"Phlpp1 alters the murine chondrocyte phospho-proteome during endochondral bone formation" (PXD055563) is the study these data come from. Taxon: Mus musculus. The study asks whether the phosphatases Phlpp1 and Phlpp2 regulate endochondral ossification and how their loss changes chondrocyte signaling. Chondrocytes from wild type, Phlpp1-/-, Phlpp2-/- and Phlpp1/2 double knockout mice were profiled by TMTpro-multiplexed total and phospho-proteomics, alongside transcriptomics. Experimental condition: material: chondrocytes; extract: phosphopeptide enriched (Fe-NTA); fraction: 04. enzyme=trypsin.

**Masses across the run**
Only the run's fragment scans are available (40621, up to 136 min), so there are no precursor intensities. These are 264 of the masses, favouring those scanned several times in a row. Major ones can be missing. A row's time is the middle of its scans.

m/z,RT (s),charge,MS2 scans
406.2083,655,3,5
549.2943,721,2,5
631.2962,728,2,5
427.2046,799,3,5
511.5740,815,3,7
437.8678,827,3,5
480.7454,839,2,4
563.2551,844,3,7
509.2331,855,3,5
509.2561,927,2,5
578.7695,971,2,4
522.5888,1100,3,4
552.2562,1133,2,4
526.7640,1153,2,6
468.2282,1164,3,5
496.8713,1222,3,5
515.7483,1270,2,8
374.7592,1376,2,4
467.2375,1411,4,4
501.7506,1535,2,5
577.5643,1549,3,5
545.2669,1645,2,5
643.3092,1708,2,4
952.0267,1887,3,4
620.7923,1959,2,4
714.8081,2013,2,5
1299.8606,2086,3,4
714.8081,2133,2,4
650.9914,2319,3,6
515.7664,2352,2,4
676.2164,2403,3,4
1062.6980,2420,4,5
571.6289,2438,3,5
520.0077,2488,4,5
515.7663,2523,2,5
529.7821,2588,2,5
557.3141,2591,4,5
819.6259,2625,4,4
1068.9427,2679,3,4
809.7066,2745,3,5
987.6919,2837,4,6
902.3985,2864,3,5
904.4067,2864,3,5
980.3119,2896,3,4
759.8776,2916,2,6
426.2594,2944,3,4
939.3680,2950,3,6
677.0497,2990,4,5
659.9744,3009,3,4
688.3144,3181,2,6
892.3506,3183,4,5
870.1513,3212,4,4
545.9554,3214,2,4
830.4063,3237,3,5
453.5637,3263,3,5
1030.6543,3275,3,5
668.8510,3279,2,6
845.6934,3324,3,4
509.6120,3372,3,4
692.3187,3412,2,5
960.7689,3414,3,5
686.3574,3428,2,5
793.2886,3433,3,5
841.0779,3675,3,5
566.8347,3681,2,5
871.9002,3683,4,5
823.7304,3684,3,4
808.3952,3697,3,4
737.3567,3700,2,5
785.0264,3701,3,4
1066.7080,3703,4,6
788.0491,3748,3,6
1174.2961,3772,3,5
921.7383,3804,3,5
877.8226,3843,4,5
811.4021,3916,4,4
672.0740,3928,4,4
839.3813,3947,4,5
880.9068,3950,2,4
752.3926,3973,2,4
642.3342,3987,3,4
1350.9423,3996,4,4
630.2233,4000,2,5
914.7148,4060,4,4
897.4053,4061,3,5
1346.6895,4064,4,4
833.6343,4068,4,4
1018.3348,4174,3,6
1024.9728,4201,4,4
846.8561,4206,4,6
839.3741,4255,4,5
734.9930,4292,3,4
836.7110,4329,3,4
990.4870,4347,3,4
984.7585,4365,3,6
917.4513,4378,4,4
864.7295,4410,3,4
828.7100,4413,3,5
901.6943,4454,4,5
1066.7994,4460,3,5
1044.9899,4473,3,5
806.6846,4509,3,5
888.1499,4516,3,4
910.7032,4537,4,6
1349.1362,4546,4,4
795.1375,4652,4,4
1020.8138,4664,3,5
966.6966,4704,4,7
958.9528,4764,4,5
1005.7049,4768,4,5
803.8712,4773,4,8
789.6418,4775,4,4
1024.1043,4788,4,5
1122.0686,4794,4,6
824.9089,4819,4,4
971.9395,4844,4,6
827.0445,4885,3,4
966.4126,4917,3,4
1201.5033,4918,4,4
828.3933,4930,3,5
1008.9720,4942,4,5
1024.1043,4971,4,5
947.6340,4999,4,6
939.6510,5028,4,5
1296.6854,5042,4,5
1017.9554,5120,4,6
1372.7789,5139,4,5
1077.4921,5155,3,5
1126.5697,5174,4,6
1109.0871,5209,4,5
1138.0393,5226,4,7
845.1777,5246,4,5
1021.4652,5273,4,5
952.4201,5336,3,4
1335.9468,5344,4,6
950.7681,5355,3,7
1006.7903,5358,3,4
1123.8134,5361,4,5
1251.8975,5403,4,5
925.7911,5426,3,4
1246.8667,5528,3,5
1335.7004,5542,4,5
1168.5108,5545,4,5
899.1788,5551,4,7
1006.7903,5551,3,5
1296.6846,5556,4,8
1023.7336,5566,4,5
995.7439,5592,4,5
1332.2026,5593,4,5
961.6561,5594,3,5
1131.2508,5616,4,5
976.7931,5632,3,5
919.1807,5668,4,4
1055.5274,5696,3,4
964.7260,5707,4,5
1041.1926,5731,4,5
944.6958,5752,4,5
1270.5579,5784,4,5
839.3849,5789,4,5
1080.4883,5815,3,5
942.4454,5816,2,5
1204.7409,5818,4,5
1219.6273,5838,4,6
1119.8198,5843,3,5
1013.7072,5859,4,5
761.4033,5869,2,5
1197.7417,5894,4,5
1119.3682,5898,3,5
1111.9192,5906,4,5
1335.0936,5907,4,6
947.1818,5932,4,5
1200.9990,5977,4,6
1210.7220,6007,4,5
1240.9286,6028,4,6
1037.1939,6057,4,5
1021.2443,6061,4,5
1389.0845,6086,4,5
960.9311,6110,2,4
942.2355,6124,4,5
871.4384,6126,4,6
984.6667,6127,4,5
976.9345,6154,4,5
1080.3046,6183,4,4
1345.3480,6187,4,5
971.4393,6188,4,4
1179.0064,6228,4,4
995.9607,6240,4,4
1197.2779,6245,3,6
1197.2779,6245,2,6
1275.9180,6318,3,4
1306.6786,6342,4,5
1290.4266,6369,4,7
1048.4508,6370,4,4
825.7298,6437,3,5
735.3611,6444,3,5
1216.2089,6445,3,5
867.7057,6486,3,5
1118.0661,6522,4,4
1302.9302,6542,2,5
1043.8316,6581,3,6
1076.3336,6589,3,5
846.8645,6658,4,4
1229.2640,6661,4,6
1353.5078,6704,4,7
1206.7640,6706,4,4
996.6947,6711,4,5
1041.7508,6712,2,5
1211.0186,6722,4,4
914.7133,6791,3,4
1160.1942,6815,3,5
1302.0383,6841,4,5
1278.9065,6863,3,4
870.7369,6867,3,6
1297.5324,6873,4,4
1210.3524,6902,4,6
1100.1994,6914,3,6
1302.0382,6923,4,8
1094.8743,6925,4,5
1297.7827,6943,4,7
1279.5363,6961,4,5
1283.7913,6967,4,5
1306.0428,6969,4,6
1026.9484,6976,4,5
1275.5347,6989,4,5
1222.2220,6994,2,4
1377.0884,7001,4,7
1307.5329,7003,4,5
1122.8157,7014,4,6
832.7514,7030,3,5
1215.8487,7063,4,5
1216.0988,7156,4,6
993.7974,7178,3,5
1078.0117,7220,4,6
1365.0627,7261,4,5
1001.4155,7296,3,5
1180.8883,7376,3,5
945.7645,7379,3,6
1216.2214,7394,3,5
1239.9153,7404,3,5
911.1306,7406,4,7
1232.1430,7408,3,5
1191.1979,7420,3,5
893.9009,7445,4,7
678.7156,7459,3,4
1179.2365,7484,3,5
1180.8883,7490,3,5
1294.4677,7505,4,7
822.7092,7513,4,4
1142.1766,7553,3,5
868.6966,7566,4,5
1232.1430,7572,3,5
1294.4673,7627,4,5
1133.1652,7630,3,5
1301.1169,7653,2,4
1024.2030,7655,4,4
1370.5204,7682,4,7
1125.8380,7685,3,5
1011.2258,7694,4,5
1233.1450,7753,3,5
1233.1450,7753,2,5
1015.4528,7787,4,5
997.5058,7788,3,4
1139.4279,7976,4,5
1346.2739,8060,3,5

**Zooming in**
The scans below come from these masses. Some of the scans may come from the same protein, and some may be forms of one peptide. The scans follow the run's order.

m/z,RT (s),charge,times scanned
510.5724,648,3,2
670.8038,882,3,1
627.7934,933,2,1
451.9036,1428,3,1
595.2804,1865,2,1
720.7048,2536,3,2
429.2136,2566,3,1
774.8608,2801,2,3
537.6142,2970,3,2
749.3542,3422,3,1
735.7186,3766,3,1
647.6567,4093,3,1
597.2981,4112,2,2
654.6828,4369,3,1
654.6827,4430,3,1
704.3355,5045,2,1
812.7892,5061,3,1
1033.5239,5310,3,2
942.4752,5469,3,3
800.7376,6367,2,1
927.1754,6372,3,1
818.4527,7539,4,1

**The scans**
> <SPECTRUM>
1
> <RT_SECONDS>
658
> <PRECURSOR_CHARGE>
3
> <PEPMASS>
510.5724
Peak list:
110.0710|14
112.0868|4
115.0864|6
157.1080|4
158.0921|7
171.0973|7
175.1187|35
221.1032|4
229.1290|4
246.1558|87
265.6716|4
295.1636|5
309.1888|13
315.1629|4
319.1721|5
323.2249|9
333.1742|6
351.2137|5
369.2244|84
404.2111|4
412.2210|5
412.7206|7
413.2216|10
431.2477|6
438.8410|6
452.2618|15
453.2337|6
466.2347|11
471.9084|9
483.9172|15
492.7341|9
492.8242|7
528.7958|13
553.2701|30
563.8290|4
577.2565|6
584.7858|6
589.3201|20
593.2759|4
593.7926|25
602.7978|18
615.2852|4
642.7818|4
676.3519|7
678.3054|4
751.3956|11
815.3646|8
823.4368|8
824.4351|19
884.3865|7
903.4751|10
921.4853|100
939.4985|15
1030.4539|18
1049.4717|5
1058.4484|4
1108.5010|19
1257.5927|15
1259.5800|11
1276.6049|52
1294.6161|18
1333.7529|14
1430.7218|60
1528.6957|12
Best candidate: (+304.21)-S(+79.97)RSHTSEDAR
Assignment confidence: 80%
Close rivals: (+304.21)-SRS(+79.97)HTSEDAR, 15%
Localization is not certain.
What each peak is, assuming the first: y1 at 175.1187 | y2 at 246.1558 | y5 at 577.2565 | y6 at 678.3054 | y7 at 815.3646 | b8²⁺ at 642.7818 | y1-H2O at 157.1080 | y1-NH3 at 158.0921 | y2-NH3 at 229.1290 | y8-H2O at 884.3865 | b2-H3PO4²⁺ at 265.6716 | b3-H3PO4²⁺ at 309.1888 | b8-H3PO4²⁺ at 593.7926 | imm. H at 110.0710 | imm. R-NH3 at 112.0868

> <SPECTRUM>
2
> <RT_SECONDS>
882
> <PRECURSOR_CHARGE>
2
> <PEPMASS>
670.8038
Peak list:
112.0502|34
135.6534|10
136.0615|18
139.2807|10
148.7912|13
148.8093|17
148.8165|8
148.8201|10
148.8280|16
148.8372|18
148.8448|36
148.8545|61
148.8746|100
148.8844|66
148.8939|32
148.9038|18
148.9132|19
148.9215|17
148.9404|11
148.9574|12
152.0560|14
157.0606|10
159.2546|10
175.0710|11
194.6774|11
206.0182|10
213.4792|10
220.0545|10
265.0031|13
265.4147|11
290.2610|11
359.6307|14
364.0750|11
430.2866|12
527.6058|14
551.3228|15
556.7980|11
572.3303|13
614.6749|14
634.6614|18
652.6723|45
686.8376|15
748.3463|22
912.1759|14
Best candidate: unknown

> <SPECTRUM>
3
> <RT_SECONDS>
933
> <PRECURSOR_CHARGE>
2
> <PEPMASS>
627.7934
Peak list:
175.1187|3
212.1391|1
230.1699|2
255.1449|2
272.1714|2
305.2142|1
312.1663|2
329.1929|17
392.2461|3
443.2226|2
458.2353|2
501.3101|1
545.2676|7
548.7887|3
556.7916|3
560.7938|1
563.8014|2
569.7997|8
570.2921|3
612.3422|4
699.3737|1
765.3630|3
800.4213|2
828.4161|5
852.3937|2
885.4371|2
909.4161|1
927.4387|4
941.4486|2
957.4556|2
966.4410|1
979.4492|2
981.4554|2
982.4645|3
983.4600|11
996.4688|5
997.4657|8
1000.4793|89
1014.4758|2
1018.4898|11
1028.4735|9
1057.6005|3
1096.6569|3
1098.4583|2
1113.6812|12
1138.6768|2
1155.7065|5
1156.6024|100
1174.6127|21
Best candidate: (+304.21)-SHT(+79.97)SEGPR
Assignment confidence: 90%
Close rivals: (+304.21)-S(+79.97)HTSEGPR, 5%
Localization is not certain.
What each peak is, assuming the first: y1 at 175.1187 | y2 at 272.1714 | y3 at 329.1929 | y4 at 458.2353 | y5 at 545.2676 | b1 at 392.2461 | y2-NH3 at 255.1449 | y3-NH3 at 312.1663 | y7-H3PO4 at 765.3630 | b3-H3PO4 at 612.3422 | b4-H3PO4 at 699.3737 | b5-H3PO4 at 828.4161 | b6-H3PO4 at 885.4371 | b6-H3PO4²⁺ at 443.2226 | a2 at 501.3101 | tag ion at 305.2142

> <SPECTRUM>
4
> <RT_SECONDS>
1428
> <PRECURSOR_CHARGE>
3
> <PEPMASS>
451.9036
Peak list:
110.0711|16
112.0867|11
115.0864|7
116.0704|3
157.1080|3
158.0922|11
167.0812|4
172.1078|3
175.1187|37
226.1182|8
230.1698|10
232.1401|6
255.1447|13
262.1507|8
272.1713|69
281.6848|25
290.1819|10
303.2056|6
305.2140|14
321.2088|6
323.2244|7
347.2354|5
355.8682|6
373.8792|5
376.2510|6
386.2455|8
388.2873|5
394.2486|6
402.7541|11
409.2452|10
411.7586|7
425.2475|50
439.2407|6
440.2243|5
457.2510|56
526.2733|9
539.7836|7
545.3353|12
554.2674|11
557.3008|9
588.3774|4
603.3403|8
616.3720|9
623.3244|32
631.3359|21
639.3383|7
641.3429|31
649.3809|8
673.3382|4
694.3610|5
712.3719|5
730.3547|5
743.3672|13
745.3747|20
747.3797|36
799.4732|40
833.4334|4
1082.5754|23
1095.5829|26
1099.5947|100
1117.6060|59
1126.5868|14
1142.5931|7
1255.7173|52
Best candidate: (+304.21)-TRAPS(+79.97)PQGR
Assignment confidence: 99%
Close rivals: none close
What each peak is: y1 at 175.1187 | y2 at 232.1401 | y4 at 457.2510 | b2²⁺ at 281.6848 | y1-H2O at 157.1080 | y1-NH3 at 158.0922 | y4-H2O at 439.2407 | y4-NH3 at 440.2243 | y5-H3PO4 at 526.2733 | y6-H3PO4 at 623.3244 | y7-H3PO4 at 694.3610 | b2-NH3 at 545.3353 | b3-NH3 at 616.3720 | b5-H3PO4 at 799.4732 | imm. R-NH3 at 112.0867 | tag ion at 305.2140

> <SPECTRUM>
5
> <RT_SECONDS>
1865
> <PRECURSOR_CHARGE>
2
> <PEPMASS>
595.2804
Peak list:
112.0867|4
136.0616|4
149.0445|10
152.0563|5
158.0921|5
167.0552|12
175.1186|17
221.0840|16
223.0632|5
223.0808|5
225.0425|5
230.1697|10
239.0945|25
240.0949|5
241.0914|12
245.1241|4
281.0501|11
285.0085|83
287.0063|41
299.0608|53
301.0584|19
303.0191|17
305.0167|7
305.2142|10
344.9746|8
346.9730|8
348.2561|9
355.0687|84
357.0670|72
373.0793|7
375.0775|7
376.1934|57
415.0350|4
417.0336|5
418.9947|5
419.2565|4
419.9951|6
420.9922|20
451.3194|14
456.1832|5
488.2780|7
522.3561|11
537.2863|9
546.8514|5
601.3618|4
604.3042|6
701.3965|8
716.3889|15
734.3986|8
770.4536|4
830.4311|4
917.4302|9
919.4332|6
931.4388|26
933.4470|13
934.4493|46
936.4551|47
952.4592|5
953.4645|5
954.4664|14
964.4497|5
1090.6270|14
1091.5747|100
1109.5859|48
Best candidate: (+304.21)-NS(+79.97)LDGGSR
Assignment confidence: 90%
Close rivals: none close
What each peak is: y1 at 175.1186 | y4 at 376.1934 | y6 at 604.3042 | b1 at 419.2565 | y1-NH3 at 158.0921 | y2-NH3 at 245.1241 | b2-H3PO4 at 488.2780 | b3-H3PO4 at 601.3618 | b4-H3PO4 at 716.3889 | b6-H3PO4 at 830.4311 | imm. R-NH3 at 112.0867 | tag ion at 305.2142

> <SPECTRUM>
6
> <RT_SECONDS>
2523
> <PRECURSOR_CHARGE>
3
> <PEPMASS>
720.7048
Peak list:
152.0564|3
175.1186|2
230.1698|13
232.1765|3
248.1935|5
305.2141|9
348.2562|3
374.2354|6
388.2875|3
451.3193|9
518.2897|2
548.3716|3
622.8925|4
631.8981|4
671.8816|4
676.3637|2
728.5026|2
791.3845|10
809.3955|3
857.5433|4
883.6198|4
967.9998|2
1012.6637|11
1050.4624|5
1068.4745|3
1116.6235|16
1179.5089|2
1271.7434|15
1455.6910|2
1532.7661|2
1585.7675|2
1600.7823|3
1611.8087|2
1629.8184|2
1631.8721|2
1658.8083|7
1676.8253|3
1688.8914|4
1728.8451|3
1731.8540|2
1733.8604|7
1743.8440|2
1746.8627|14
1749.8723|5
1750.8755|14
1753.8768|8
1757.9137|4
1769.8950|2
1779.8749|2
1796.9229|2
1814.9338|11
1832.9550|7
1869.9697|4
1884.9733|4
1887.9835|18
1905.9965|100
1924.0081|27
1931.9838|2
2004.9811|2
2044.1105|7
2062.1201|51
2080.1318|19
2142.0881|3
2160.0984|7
Best candidate: (+304.21)-S(+79.97)GSGTDGSDEK(+304.21)K(+304.21)
Assignment confidence: 85%
Close rivals: none close
What each peak is: y1 at 451.3193 | y2 at 883.6198 | y3 at 1012.6637 | y6 at 1271.7434 | y10 at 1631.8721 | y11 at 1688.8914 | b3-H3PO4 at 518.2897 | b5-H3PO4 at 676.3637 | b6-H3PO4 at 791.3845 | b9-H3PO4 at 1050.4624 | b10-H3PO4 at 1179.5089 | b11-H3PO4 at 1611.8087 | parent at 2160.0984 | tag ion at 305.2141

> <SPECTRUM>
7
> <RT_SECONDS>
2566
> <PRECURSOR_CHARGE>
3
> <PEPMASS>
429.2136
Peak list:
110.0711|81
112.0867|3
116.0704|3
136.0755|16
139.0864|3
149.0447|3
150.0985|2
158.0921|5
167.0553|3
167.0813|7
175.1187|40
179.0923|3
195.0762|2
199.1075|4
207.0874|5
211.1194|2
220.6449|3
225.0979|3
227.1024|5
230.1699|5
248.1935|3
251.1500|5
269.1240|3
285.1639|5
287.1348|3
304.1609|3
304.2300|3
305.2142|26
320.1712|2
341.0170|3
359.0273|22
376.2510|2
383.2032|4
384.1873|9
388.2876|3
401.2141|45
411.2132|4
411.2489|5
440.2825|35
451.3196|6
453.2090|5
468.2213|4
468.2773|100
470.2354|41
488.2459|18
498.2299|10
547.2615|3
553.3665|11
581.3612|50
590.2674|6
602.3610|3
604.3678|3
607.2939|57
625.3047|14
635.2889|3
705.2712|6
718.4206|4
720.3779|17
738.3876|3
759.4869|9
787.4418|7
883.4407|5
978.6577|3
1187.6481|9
Best candidate: (+304.21)-YLHS(+79.97)PER
Assignment confidence: 99%
Close rivals: none close
What each peak is: y1 at 175.1187 | y2 at 304.1609 | y3 at 401.2141 | y5 at 705.2712 | b1 at 468.2773 | b2 at 581.3612 | b3 at 718.4206 | y1-NH3 at 158.0921 | y2-NH3 at 287.1348 | y3-H2O at 383.2032 | y3-NH3 at 384.1873 | y4-H3PO4 at 470.2354 | y5-H3PO4 at 607.2939 | y6-H3PO4 at 720.3779 | b4-H3PO4 at 787.4418 | a1 at 440.2825 | a2 at 553.3665 | int PE-CO at 199.1075 | int PE at 227.1024 | int LH at 251.1500 | imm. H at 110.0711 | imm. R-NH3 at 112.0867 | imm. Y at 136.0755 | tag ion at 305.2142

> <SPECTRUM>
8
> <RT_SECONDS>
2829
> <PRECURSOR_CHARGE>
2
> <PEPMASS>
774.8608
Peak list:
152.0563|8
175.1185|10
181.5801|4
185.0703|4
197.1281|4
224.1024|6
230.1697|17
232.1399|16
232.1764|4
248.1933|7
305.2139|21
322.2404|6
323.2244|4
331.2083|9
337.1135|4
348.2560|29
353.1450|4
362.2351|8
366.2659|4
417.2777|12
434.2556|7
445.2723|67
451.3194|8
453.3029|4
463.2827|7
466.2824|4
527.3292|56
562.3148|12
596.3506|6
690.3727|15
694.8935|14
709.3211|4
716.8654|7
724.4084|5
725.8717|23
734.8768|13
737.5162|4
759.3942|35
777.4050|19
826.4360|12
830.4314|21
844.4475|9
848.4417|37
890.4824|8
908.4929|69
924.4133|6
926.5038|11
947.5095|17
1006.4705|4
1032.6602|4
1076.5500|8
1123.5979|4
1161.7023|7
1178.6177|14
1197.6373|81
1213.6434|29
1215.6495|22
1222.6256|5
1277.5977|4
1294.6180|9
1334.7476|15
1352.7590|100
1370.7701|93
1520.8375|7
Best candidate: (+304.21)-GT(+79.97)PSQS(+79.97)PVVGR
Assignment confidence: 98%
Close rivals: none close
What each peak is: y1 at 175.1185 | y2 at 232.1399 | y3 at 331.2083 | y5 at 527.3292 | y9 at 1006.4705 | b1 at 362.2351 | y6-H3PO4 at 596.3506 | y7-H3PO4 at 724.4084 | y9-H3PO4 at 908.4929 | b2-H3PO4 at 445.2723 | b4-H2O at 709.3211 | b6-H3PO4 at 924.4133 | parent-H3PO4²⁺ at 725.8717 | tag ion at 305.2139

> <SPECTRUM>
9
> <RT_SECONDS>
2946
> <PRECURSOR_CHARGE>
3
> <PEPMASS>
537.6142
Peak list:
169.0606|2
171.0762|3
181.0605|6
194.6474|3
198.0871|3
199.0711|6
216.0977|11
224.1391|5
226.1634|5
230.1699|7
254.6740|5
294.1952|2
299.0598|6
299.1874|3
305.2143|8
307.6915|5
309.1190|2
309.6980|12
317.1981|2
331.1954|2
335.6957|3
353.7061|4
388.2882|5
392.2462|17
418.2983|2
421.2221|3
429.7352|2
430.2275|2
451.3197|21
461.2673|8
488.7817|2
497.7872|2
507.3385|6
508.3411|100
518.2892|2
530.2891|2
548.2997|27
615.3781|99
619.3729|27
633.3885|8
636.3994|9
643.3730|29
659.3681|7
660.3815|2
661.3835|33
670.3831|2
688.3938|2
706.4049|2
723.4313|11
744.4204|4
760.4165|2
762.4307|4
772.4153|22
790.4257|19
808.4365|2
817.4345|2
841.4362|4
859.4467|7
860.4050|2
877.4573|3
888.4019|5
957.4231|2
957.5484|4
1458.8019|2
Best candidate: (+304.21)-SSS(+79.97)LESQGK(+304.21)
Assignment confidence: 55%
Close rivals: (+304.21)-SS(+79.97)SLESQGK(+304.21), 40%
Localization is not certain.
What each peak is, assuming the first: y1 at 451.3197 | y1²⁺ at 226.1634 | y2 at 508.3411 | y2²⁺ at 254.6740 | y3 at 636.3994 | y4 at 723.4313 | b1 at 392.2462 | b5 at 888.4019 | y3-NH3 at 619.3729 | y4-NH3 at 706.4049 | y4-NH3²⁺ at 353.7061 | b2-H2O at 461.2673 | b3-H3PO4 at 548.2997 | b4-H3PO4 at 661.3835 | b5-H3PO4 at 790.4257 | b6-H3PO4 at 877.4573 | b6-H2O at 957.4231 | a5 at 860.4050 | int SQ-H2O at 198.0871 | int SQ at 216.0977 | tag ion at 305.2143

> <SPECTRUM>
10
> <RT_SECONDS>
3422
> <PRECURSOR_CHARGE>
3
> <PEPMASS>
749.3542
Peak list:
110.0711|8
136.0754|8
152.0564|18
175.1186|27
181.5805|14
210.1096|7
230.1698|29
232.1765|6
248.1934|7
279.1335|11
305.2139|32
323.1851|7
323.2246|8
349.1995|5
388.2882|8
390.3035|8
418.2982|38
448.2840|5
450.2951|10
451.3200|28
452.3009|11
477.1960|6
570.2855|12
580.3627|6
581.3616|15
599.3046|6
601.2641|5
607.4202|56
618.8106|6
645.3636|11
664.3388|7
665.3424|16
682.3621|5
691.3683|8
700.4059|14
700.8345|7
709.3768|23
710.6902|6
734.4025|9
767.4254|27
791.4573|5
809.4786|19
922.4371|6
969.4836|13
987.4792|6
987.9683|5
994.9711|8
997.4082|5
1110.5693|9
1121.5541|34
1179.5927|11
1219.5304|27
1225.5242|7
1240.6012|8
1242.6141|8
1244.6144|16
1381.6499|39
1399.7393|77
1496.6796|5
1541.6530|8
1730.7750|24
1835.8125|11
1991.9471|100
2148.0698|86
Best candidate: (+304.21)-LYADSDS(+79.97)GEDSDK(+304.21)R
Assignment confidence: 85%
Close rivals: (+304.21)-LYADS(+79.97)DSGEDSDK(+304.21)R, 15%
Localization is not certain.
What each peak is, assuming the first: y1 at 175.1186 | y2 at 607.4202 | y4 at 809.4786 | y7 at 1110.5693 | b1 at 418.2982 | b2 at 581.3616 | b4 at 767.4254 | b6 at 969.4836 | y8-H3PO4 at 1179.5927 | y10-H3PO4 at 1381.6499 | y11-H3PO4 at 1496.6796 | y13-H3PO4 at 1730.7750 | b12-H3PO4 at 1541.6530 | b13-H3PO4²⁺ at 987.4792 | a1 at 390.3035 | imm. Y at 136.0754 | tag ion at 305.2139

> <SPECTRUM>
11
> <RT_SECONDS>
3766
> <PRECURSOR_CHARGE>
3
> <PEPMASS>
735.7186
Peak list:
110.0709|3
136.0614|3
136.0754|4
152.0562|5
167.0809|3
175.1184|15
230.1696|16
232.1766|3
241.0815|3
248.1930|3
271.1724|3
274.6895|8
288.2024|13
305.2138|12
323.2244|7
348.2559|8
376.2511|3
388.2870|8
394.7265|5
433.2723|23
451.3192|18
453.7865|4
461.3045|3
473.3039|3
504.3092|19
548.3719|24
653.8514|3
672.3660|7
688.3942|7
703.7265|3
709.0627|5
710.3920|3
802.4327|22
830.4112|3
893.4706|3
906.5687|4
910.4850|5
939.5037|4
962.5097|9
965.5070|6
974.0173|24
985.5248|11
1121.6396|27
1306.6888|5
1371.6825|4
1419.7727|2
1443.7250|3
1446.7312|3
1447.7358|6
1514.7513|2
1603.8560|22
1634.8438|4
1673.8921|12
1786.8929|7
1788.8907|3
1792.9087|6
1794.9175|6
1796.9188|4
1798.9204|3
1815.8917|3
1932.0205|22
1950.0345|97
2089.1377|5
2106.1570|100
Best candidate: (+304.21)-QAPSIS(+79.97)DSEGK(+304.21)EIR
Assignment confidence: 85%
Close rivals: (+304.21)-QAPSISDS(+79.97)EGK(+304.21)EIR, 15%
Localization is not certain.
What each peak is, assuming the first: y1 at 175.1184 | y2 at 288.2024 | y5 at 906.5687 | y5²⁺ at 453.7865 | b1 at 433.2723 | b2 at 504.3092 | b4 at 688.3942 | b11 at 1788.8907 | y2-NH3 at 271.1724 | y9-H3PO4 at 1306.6888 | y9-H3PO4²⁺ at 653.8514 | y10-H3PO4 at 1419.7727 | y10-H3PO4²⁺ at 710.3920 | y12-H3PO4 at 1603.8560 | y12-H3PO4²⁺ at 802.4327 | b7-H3PO4 at 985.5248 | b12-H3PO4²⁺ at 910.4850 | tag ion at 305.2138

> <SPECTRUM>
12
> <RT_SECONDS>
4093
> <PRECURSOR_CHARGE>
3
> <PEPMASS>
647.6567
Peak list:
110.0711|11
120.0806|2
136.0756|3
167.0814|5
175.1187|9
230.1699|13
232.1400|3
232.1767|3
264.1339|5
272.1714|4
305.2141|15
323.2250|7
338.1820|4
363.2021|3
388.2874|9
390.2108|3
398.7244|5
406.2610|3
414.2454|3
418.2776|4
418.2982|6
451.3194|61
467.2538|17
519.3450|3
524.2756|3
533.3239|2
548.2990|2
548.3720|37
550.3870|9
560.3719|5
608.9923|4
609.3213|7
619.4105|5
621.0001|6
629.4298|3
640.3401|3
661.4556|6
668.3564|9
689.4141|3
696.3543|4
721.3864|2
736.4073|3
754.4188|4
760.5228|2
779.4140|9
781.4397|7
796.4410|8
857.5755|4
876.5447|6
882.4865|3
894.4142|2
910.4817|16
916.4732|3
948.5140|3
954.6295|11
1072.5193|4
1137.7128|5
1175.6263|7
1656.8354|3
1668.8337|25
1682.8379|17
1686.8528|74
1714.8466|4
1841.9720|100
Best candidate: (+304.21)-FSELEHPERLS(+79.97)GR
Assignment confidence: 99%
Close rivals: none close
What each peak is: y1 at 175.1187 | y2 at 232.1400 | y7 at 894.4142 | b3 at 668.3564 | b4 at 781.4397 | b5 at 910.4817 | b6²⁺ at 524.2756 | y4-H3PO4 at 414.2454 | y7-H3PO4 at 796.4410 | y7-H3PO4²⁺ at 398.7244 | y8-H3PO4²⁺ at 467.2538 | y10-H3PO4 at 1175.6263 | y12-H3PO4²⁺ at 696.3543 | a5 at 882.4865 | imm. H at 110.0711 | imm. F at 120.0806 | tag ion at 305.2141

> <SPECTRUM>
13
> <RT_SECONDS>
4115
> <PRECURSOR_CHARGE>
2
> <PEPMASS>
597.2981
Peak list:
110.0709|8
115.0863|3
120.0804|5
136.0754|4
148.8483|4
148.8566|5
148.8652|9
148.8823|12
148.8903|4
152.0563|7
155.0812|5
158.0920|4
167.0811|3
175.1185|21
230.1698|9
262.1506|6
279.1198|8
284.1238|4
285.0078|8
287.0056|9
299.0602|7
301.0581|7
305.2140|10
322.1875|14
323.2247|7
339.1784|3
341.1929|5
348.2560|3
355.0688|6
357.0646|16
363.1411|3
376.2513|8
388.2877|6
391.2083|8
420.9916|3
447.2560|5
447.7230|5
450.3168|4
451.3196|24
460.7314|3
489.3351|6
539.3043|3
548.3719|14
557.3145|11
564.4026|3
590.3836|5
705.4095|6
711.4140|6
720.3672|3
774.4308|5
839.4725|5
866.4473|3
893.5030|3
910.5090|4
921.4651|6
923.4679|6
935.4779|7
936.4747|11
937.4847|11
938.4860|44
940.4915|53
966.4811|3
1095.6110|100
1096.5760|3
Best candidate: (+304.21)-ALTDS(+79.97)FR
Assignment confidence: 90%
Close rivals: none close
What each peak is: y1 at 175.1185 | y2 at 322.1875 | b1 at 376.2513 | b2 at 489.3351 | b3 at 590.3836 | b4 at 705.4095 | y1-NH3 at 158.0920 | y3-H3PO4 at 391.2083 | y6-H3PO4 at 720.3672 | b5-H3PO4 at 774.4308 | a1 at 348.2560 | imm. F at 120.0804 | tag ion at 305.2140

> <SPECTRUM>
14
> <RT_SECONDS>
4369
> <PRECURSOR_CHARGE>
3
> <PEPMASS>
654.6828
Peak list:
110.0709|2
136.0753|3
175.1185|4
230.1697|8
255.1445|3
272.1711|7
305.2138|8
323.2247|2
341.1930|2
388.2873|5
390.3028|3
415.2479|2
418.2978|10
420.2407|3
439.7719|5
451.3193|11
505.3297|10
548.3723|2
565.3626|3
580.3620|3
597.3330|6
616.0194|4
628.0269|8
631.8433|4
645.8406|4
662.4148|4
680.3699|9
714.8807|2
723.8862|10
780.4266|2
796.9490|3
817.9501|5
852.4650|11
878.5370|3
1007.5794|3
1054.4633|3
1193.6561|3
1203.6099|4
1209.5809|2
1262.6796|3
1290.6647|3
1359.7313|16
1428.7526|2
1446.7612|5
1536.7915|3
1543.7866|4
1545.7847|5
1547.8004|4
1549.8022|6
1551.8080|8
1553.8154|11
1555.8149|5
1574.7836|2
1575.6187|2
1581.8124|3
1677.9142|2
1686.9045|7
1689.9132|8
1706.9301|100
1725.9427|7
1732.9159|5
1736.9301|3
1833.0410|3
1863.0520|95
Best candidate: (+304.21)-LSPS(+79.97)WESSK(+304.21)PR
Assignment confidence: 99%
Close rivals: none close
What each peak is: y1 at 175.1185 | y2 at 272.1711 | y5 at 878.5370 | y5²⁺ at 439.7719 | y6 at 1007.5794 | y7 at 1193.6561 | y7²⁺ at 597.3330 | b1 at 418.2978 | b2 at 505.3297 | y2-NH3 at 255.1445 | y8-H3PO4 at 1262.6796 | y8-H3PO4²⁺ at 631.8433 | y9-H3PO4 at 1359.7313 | y9-H3PO4²⁺ at 680.3699 | y10-H3PO4 at 1446.7612 | y10-H3PO4²⁺ at 723.8862 | b9-H3PO4²⁺ at 796.9490 | a1 at 390.3028 | tag ion at 305.2138

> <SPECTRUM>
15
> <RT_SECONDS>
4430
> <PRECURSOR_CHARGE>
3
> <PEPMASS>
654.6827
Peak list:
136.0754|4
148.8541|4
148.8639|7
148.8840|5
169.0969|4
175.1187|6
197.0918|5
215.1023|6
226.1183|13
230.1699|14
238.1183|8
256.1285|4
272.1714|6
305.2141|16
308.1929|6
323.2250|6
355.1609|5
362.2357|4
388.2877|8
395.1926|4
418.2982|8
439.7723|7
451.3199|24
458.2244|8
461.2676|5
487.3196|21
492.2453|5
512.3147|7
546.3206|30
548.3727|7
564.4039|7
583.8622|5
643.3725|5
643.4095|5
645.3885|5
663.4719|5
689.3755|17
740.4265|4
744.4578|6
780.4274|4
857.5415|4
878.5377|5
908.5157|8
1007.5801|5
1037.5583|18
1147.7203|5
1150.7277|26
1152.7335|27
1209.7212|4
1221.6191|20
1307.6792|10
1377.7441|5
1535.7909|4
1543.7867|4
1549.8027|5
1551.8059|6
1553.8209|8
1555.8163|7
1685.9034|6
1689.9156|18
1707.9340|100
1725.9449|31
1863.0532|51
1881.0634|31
Same precursor as scan 14. A modification may sit on another residue here, which would move the fragments between the two sites. The peaks in common include scan 14's b1, y1, y2, y5, y5²⁺ and y6.
Best candidate: (+304.21)-LS(+79.97)PSWESSK(+304.21)PR
Assignment confidence: 90%
Close rivals: none close
What each peak is: y1 at 175.1187 | y2 at 272.1714 | y5 at 878.5377 | y5²⁺ at 439.7723 | y6 at 1007.5801 | y9 at 1377.7441 | y9²⁺ at 689.3755 | b1 at 418.2982 | b2-H3PO4 at 487.3196 | tag ion at 305.2141

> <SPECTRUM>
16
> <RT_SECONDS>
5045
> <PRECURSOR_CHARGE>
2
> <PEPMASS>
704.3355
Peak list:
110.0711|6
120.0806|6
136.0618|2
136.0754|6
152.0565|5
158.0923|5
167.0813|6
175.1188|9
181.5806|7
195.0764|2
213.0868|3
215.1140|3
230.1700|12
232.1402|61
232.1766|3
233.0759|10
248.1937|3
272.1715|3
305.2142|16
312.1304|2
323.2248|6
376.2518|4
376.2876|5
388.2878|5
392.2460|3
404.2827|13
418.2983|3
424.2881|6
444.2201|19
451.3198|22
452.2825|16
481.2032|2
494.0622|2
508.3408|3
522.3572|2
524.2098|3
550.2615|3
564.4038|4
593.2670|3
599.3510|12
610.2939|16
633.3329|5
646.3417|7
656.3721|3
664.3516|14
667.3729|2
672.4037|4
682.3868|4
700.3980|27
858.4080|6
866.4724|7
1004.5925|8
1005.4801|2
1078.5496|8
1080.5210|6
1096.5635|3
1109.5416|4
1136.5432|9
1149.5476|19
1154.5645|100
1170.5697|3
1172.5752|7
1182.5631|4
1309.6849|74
Best candidate: (+304.21)-FFTPS(+79.97)PDGR
Assignment confidence: 99%
Close rivals: none close
What each peak is: y1 at 175.1188 | y2 at 232.1402 | y4 at 444.2201 | b1 at 452.2825 | b2 at 599.3510 | b3 at 700.3980 | y1-NH3 at 158.0923 | y2-NH3 at 215.1140 | y6-H3PO4 at 610.2939 | y8-H3PO4 at 858.4080 | b3-H2O at 682.3868 | b5-H3PO4 at 866.4724 | b7-H3PO4 at 1078.5496 | a1 at 424.2881 | a3 at 672.4037 | imm. F at 120.0806 | tag ion at 305.2142

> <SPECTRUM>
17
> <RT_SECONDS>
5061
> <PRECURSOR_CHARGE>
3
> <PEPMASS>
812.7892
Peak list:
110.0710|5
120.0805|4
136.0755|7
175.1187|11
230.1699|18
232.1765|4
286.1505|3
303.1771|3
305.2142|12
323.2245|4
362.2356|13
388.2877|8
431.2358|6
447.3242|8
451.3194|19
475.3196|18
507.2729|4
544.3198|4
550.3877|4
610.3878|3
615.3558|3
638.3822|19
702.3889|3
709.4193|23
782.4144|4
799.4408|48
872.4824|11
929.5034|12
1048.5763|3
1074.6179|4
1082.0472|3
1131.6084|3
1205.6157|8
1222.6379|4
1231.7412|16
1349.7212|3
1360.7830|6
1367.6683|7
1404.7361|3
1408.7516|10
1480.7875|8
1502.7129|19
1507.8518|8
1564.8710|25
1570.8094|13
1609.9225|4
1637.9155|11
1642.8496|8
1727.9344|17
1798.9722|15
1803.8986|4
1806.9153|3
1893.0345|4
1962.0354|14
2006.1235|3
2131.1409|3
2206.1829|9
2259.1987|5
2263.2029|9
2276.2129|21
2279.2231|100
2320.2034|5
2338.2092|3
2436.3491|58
Best candidate: (+304.21)-GIYAYGFEK(+304.21)PSAIQQR
Assignment confidence: 99%
Close rivals: none close
What each peak is: y1 at 175.1187 | y2 at 303.1771 | y3 at 431.2358 | y4 at 544.3198 | y5 at 615.3558 | y6 at 702.3889 | y7 at 799.4408 | y8 at 1231.7412 | y9 at 1360.7830 | y10 at 1507.8518 | y11 at 1564.8710 | y12 at 1727.9344 | y13 at 1798.9722 | y14 at 1962.0354 | b1 at 362.2356 | b2 at 475.3196 | b3 at 638.3822 | b4 at 709.4193 | b5 at 872.4824 | b6 at 929.5034 | b8 at 1205.6157 | b9 at 1637.9155 | b12 at 1893.0345 | b13 at 2006.1235 | y2-NH3 at 286.1505 | y7-NH3 at 782.4144 | a2 at 447.3242 | a3 at 610.3878 | a9 at 1609.9225 | parent at 2436.3491 | imm. F at 120.0805 | imm. Y at 136.0755 | tag ion at 305.2142

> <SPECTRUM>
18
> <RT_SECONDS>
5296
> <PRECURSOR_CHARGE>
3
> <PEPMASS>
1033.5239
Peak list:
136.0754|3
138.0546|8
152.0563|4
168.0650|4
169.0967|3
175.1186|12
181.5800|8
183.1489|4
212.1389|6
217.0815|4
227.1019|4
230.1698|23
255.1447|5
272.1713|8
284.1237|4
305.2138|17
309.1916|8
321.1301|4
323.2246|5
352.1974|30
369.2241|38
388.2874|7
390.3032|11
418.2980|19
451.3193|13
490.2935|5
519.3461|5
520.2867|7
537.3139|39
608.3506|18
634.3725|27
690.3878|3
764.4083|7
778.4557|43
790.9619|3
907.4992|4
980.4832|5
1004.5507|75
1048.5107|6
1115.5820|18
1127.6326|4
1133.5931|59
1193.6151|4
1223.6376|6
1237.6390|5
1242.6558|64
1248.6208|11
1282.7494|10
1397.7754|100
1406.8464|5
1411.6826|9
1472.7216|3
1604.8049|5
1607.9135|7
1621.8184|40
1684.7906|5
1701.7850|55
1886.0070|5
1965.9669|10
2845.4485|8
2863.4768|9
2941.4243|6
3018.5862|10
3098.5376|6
Best candidate: (+304.21)-LTDSK(+304.21)EDPIY(+79.97)DEPEGLAPAPPR
Assignment confidence: 99%
Close rivals: none close
What each peak is: y1 at 175.1186 | y2 at 272.1713 | y3 at 369.2241 | y5 at 537.3139 | y6 at 608.3506 | y8 at 778.4557 | y9 at 907.4992 | y10 at 1004.5507 | y11 at 1133.5931 | y12 at 1248.6208 | y15 at 1701.7850 | b1 at 418.2980 | b2 at 519.3461 | b3 at 634.3725 | b6 at 1282.7494 | b7 at 1397.7754 | b9 at 1607.9135 | b11 at 1965.9669 | y2-NH3 at 255.1447 | y3-NH3 at 352.1974 | y5-NH3 at 520.2867 | y11-H2O at 1115.5820 | b7-H2O²⁺ at 690.3878 | a1 at 390.3032 | parent at 3098.5376 | int AP at 169.0967 | int TD at 217.0815 | int EP at 227.1019 | int PEG at 284.1237 | int DSK(+304.21)E at 764.4083 | imm. Y at 136.0754 | tag ion at 305.2138

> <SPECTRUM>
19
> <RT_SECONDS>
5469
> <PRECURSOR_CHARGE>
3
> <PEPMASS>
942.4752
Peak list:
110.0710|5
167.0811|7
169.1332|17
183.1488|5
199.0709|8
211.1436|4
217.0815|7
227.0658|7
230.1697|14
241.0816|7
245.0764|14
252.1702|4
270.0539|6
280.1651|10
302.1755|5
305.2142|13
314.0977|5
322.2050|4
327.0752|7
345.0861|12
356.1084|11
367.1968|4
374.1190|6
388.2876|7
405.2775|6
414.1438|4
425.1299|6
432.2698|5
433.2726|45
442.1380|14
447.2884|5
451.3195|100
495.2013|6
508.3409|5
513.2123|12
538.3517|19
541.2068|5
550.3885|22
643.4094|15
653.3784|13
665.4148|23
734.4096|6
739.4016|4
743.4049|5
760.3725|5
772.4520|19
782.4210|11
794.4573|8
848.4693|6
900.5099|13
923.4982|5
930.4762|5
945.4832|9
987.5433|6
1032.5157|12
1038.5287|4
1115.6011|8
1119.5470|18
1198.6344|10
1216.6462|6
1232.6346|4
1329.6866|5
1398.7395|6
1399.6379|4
Best candidate: (+304.21)-QPLEQSQTIS(+79.97)PLSSYEDSK(+304.21)
Assignment confidence: 98%
Close rivals: none close
What each peak is: y1 at 451.3195 | y2 at 538.3517 | y3 at 653.3784 | y4 at 782.4210 | y5 at 945.4832 | y6 at 1032.5157 | y7 at 1119.5470 | y8 at 1232.6346 | y9 at 1329.6866 | b1 at 433.2726 | b3 at 643.4094 | b4 at 772.4520 | b5 at 900.5099 | b6 at 987.5433 | b7 at 1115.6011 | b8 at 1216.6462 | b8-H2O at 1198.6344 | a1 at 405.2775 | int PL-CO at 183.1488 | int PL at 211.1436 | int ED-CO at 217.0815 | int ED-H2O at 227.0658 | int ED at 245.0764 | tag ion at 305.2142

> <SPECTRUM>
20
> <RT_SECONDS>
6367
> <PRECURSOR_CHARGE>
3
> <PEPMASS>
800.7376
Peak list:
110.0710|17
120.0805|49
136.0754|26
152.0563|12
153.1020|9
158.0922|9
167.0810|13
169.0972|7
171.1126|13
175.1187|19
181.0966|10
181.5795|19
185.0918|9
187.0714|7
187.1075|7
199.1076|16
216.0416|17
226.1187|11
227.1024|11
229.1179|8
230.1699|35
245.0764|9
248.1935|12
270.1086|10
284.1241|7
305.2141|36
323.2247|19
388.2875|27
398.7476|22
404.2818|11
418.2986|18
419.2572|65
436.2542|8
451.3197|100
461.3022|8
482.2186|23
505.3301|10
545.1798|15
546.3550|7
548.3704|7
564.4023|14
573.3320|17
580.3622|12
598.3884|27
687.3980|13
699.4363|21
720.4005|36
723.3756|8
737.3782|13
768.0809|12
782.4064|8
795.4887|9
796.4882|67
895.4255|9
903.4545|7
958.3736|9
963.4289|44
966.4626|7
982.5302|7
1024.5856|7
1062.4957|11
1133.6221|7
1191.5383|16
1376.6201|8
Best candidate: (+304.21)-NPGFY(+79.97)VEANPMPTFK(+304.21)
Assignment confidence: 99%
Close rivals: none close
What each peak is: y1 at 451.3197 | y2 at 598.3884 | y3 at 699.4363 | y4 at 796.4882 | y4²⁺ at 398.7476 | y6 at 1024.5856 | b1 at 419.2572 | b3 at 573.3320 | b4 at 720.4005 | b5 at 963.4289 | b6 at 1062.4957 | b7 at 1191.5383 | b9 at 1376.6201 | parent-H3PO4³⁺ at 768.0809 | int PT-CO at 171.1126 | int PT-H2O at 181.0966 | int PT at 199.1076 | int VE at 229.1179 | int PGFY(+79.97) at 545.1798 | imm. F at 120.0805 | imm. Y at 136.0754 | imm. Y(ph) at 216.0416 | tag ion at 305.2141

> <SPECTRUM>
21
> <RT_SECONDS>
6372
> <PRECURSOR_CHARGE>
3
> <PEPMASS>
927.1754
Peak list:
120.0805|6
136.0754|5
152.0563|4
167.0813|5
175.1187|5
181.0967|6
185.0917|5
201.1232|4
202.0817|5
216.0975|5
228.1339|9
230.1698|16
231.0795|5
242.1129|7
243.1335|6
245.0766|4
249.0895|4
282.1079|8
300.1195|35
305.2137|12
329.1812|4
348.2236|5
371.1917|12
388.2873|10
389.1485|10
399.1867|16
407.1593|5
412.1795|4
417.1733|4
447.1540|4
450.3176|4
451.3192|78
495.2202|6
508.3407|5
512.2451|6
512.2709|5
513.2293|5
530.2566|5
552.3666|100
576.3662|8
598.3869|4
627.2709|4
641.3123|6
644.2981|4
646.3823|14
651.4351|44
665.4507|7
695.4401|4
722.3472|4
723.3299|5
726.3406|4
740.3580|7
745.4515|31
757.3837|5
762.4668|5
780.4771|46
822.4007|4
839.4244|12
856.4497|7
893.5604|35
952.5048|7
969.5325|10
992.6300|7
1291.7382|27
Best candidate: LNSNTQVVLLSATM(+15.99)PSDVLEVTK(+304.21)
Assignment confidence: 99%
Close rivals: none close
What each peak is: y1 at 451.3192 | y2 at 552.3666 | y3 at 651.4351 | y4 at 780.4771 | y5 at 893.5604 | y6 at 992.6300 | y9 at 1291.7382 | b2 at 228.1339 | b5 at 530.2566 | b7 at 757.3837 | b8 at 856.4497 | b9 at 969.5325 | y4-H2O at 762.4668 | b4-NH3 at 412.1795 | b5-H2O at 512.2451 | b5-NH3 at 513.2293 | b7-NH3 at 740.3580 | b8-NH3 at 839.4244 | b9-NH3 at 952.5048 | int PS-H2O at 167.0813 | int PS at 185.0917 | int LS at 201.1232 | int NS at 202.0817 | int NT at 216.0975 | int TM(+15.99)-H2O at 231.0795 | int LE at 243.1335 | int TM(+15.99) at 249.0895 | int PSD-H2O at 282.1079 | int PSD at 300.1195 | int TQV at 329.1812 | int PSDV at 399.1867 | int SATM(+15.99) at 407.1593 | int NSNT at 417.1733 | int M(+15.99)PSD at 447.1540 | int PSDVL at 512.2709 | int PSDVLE at 641.3123 | tag ion at 305.2137

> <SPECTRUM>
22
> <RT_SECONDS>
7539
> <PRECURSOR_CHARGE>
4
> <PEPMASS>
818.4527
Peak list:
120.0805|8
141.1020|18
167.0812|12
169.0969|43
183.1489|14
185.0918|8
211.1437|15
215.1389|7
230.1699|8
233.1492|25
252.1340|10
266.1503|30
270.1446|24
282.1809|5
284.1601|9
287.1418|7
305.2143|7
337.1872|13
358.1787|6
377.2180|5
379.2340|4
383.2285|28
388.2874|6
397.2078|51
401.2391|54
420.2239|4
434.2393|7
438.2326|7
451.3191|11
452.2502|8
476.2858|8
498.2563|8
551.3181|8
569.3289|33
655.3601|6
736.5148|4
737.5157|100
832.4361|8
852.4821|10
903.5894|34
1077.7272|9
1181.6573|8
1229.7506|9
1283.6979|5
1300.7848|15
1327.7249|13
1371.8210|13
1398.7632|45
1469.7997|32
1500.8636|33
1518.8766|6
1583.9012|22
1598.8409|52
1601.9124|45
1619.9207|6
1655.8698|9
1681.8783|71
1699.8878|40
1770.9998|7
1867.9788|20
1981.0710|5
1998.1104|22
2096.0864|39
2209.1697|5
Best candidate: (+304.21)-K(+304.21)PS(+79.97)PTQAAETPALDLPLPSVPAPATL
Assignment confidence: 98%
Close rivals: none close
What each peak is: y2 at 233.1492 | y4 at 401.2391 | y6 at 569.3289 | y9 at 852.4821 | b1 at 737.5157 | b6 at 1327.7249 | b7 at 1398.7632 | b8 at 1469.7997 | b9 at 1598.8409 | b10 at 1699.8878 | b12 at 1867.9788 | b13 at 1981.0710 | b14 at 2096.0864 | b15 at 2209.1697 | y2-H2O at 215.1389 | y4-H2O at 383.2285 | y6-H2O at 551.3181 | b3-H3PO4 at 903.5894 | b5-H2O at 1181.6573 | b6-H3PO4 at 1229.7506 | b6-H2O²⁺ at 655.3601 | b7-H3PO4 at 1300.7848 | b8-H3PO4 at 1371.8210 | b9-H3PO4 at 1500.8636 | b10-H3PO4 at 1601.9124 | b10-H2O at 1681.8783 | b14-H3PO4 at 1998.1104 | int PA-CO at 141.1020 | int PS-H2O at 167.0812 | int PA at 169.0969 | int LP-CO at 183.1489 | int PS at 185.0918 | int LP at 211.1437 | int TPA-H2O at 252.1340 | int PAP at 266.1503 | int TPA at 270.1446 | int PAL at 282.1809 | int PSV at 284.1601 | int PAPA at 337.1872 | int PALD at 397.2078 | int PAPAT at 438.2326 | int PSVPA at 452.2502 | tag ion at 305.2143

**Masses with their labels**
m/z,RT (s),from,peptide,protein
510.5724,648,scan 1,(+304.21)-S(+79.97)RSHTSEDAR (site uncertain),Ndrg1
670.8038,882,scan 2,unknown,-
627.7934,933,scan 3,(+304.21)-SHT(+79.97)SEGPR (site uncertain),Ndrg1
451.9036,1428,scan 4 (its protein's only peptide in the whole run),(+304.21)-TRAPS(+79.97)PQGR,Mindy1 (rests on one peptide)
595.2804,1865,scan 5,(+304.21)-NS(+79.97)LDGGSR,Kif1c
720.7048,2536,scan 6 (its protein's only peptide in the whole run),(+304.21)-S(+79.97)GSGTDGSDEK(+304.21)K(+304.21),Ythdc1 (rests on one peptide)
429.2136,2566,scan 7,(+304.21)-YLHS(+79.97)PER,Kat6b
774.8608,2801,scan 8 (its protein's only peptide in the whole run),(+304.21)-GT(+79.97)PSQS(+79.97)PVVGR,Agfg1 (rests on one peptide)
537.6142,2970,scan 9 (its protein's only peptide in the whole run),(+304.21)-SSS(+79.97)LESQGK(+304.21) (site uncertain),Frmd4a (rests on one peptide)
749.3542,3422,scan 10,(+304.21)-LYADSDS(+79.97)GEDSDK(+304.21)R (site uncertain),Kif1c
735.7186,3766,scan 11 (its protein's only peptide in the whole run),(+304.21)-QAPSIS(+79.97)DSEGK(+304.21)EIR (site uncertain),Rrp8 (rests on one peptide)
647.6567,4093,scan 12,(+304.21)-FSELEHPERLS(+79.97)GR,Tgfbr2
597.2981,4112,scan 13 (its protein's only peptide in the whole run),(+304.21)-ALTDS(+79.97)FR,Sri (rests on one peptide)
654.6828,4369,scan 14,(+304.21)-LSPS(+79.97)WESSK(+304.21)PR,Tgfbr2
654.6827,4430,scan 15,(+304.21)-LS(+79.97)PSWESSK(+304.21)PR,Tgfbr2
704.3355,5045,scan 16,(+304.21)-FFTPS(+79.97)PDGR,Kat6b (or a close relative)
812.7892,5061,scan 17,(+304.21)-GIYAYGFEK(+304.21)PSAIQQR,Eif4a1 (or a close relative)
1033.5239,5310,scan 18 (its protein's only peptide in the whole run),(+304.21)-LTDSK(+304.21)EDPIY(+79.97)DEPEGLAPAPPR,Dok1 (rests on one peptide)
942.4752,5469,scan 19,(+304.21)-QPLEQSQTIS(+79.97)PLSSYEDSK(+304.21),Znf148
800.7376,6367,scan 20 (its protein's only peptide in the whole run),(+304.21)-NPGFY(+79.97)VEANPMPTFK(+304.21),Plcg1 (rests on one peptide)
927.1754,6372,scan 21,LNSNTQVVLLSATM(+15.99)PSDVLEVTK(+304.21),Eif4a1
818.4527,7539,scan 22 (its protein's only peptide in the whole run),(+304.21)-K(+304.21)PS(+79.97)PTQAAETPALDLPLPSVPAPATL,Nelfb (rests on one peptide)

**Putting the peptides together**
- Scans 1 and 3: 2 peptides of Protein NDRG1 (Ndrg1, Q62433). These scans cover residues 344-351 and 362-371 of its 394 residues.
- Scans 5 and 10: 2 peptides of Kinesin-like protein KIF1C (Kif1c, O35071). These scans cover residues 670-683 and 1030-1037 of its 1100 residues.
- Scans 7 and 16: 2 peptides of Histone acetyltransferase KAT6B (Kat6b, Q8BRB7). These scans cover residues 442-450 and 863-869 of its 1872 residues. 1 of the peptides could also come from a close relative.
- Scans 12, 14 and 15: 2 peptides of TGF-beta receptor type-2 (Tgfbr2, Q62312). These scans cover residues 197-207 and 538-550 of its 567 residues.
- Scans 17 and 21: 2 peptides of Eukaryotic initiation factor 4A-I (Eif4a1, P60843). These scans cover residues 46-61 and 203-225 of its 406 residues. 1 of the peptides could also come from a close relative.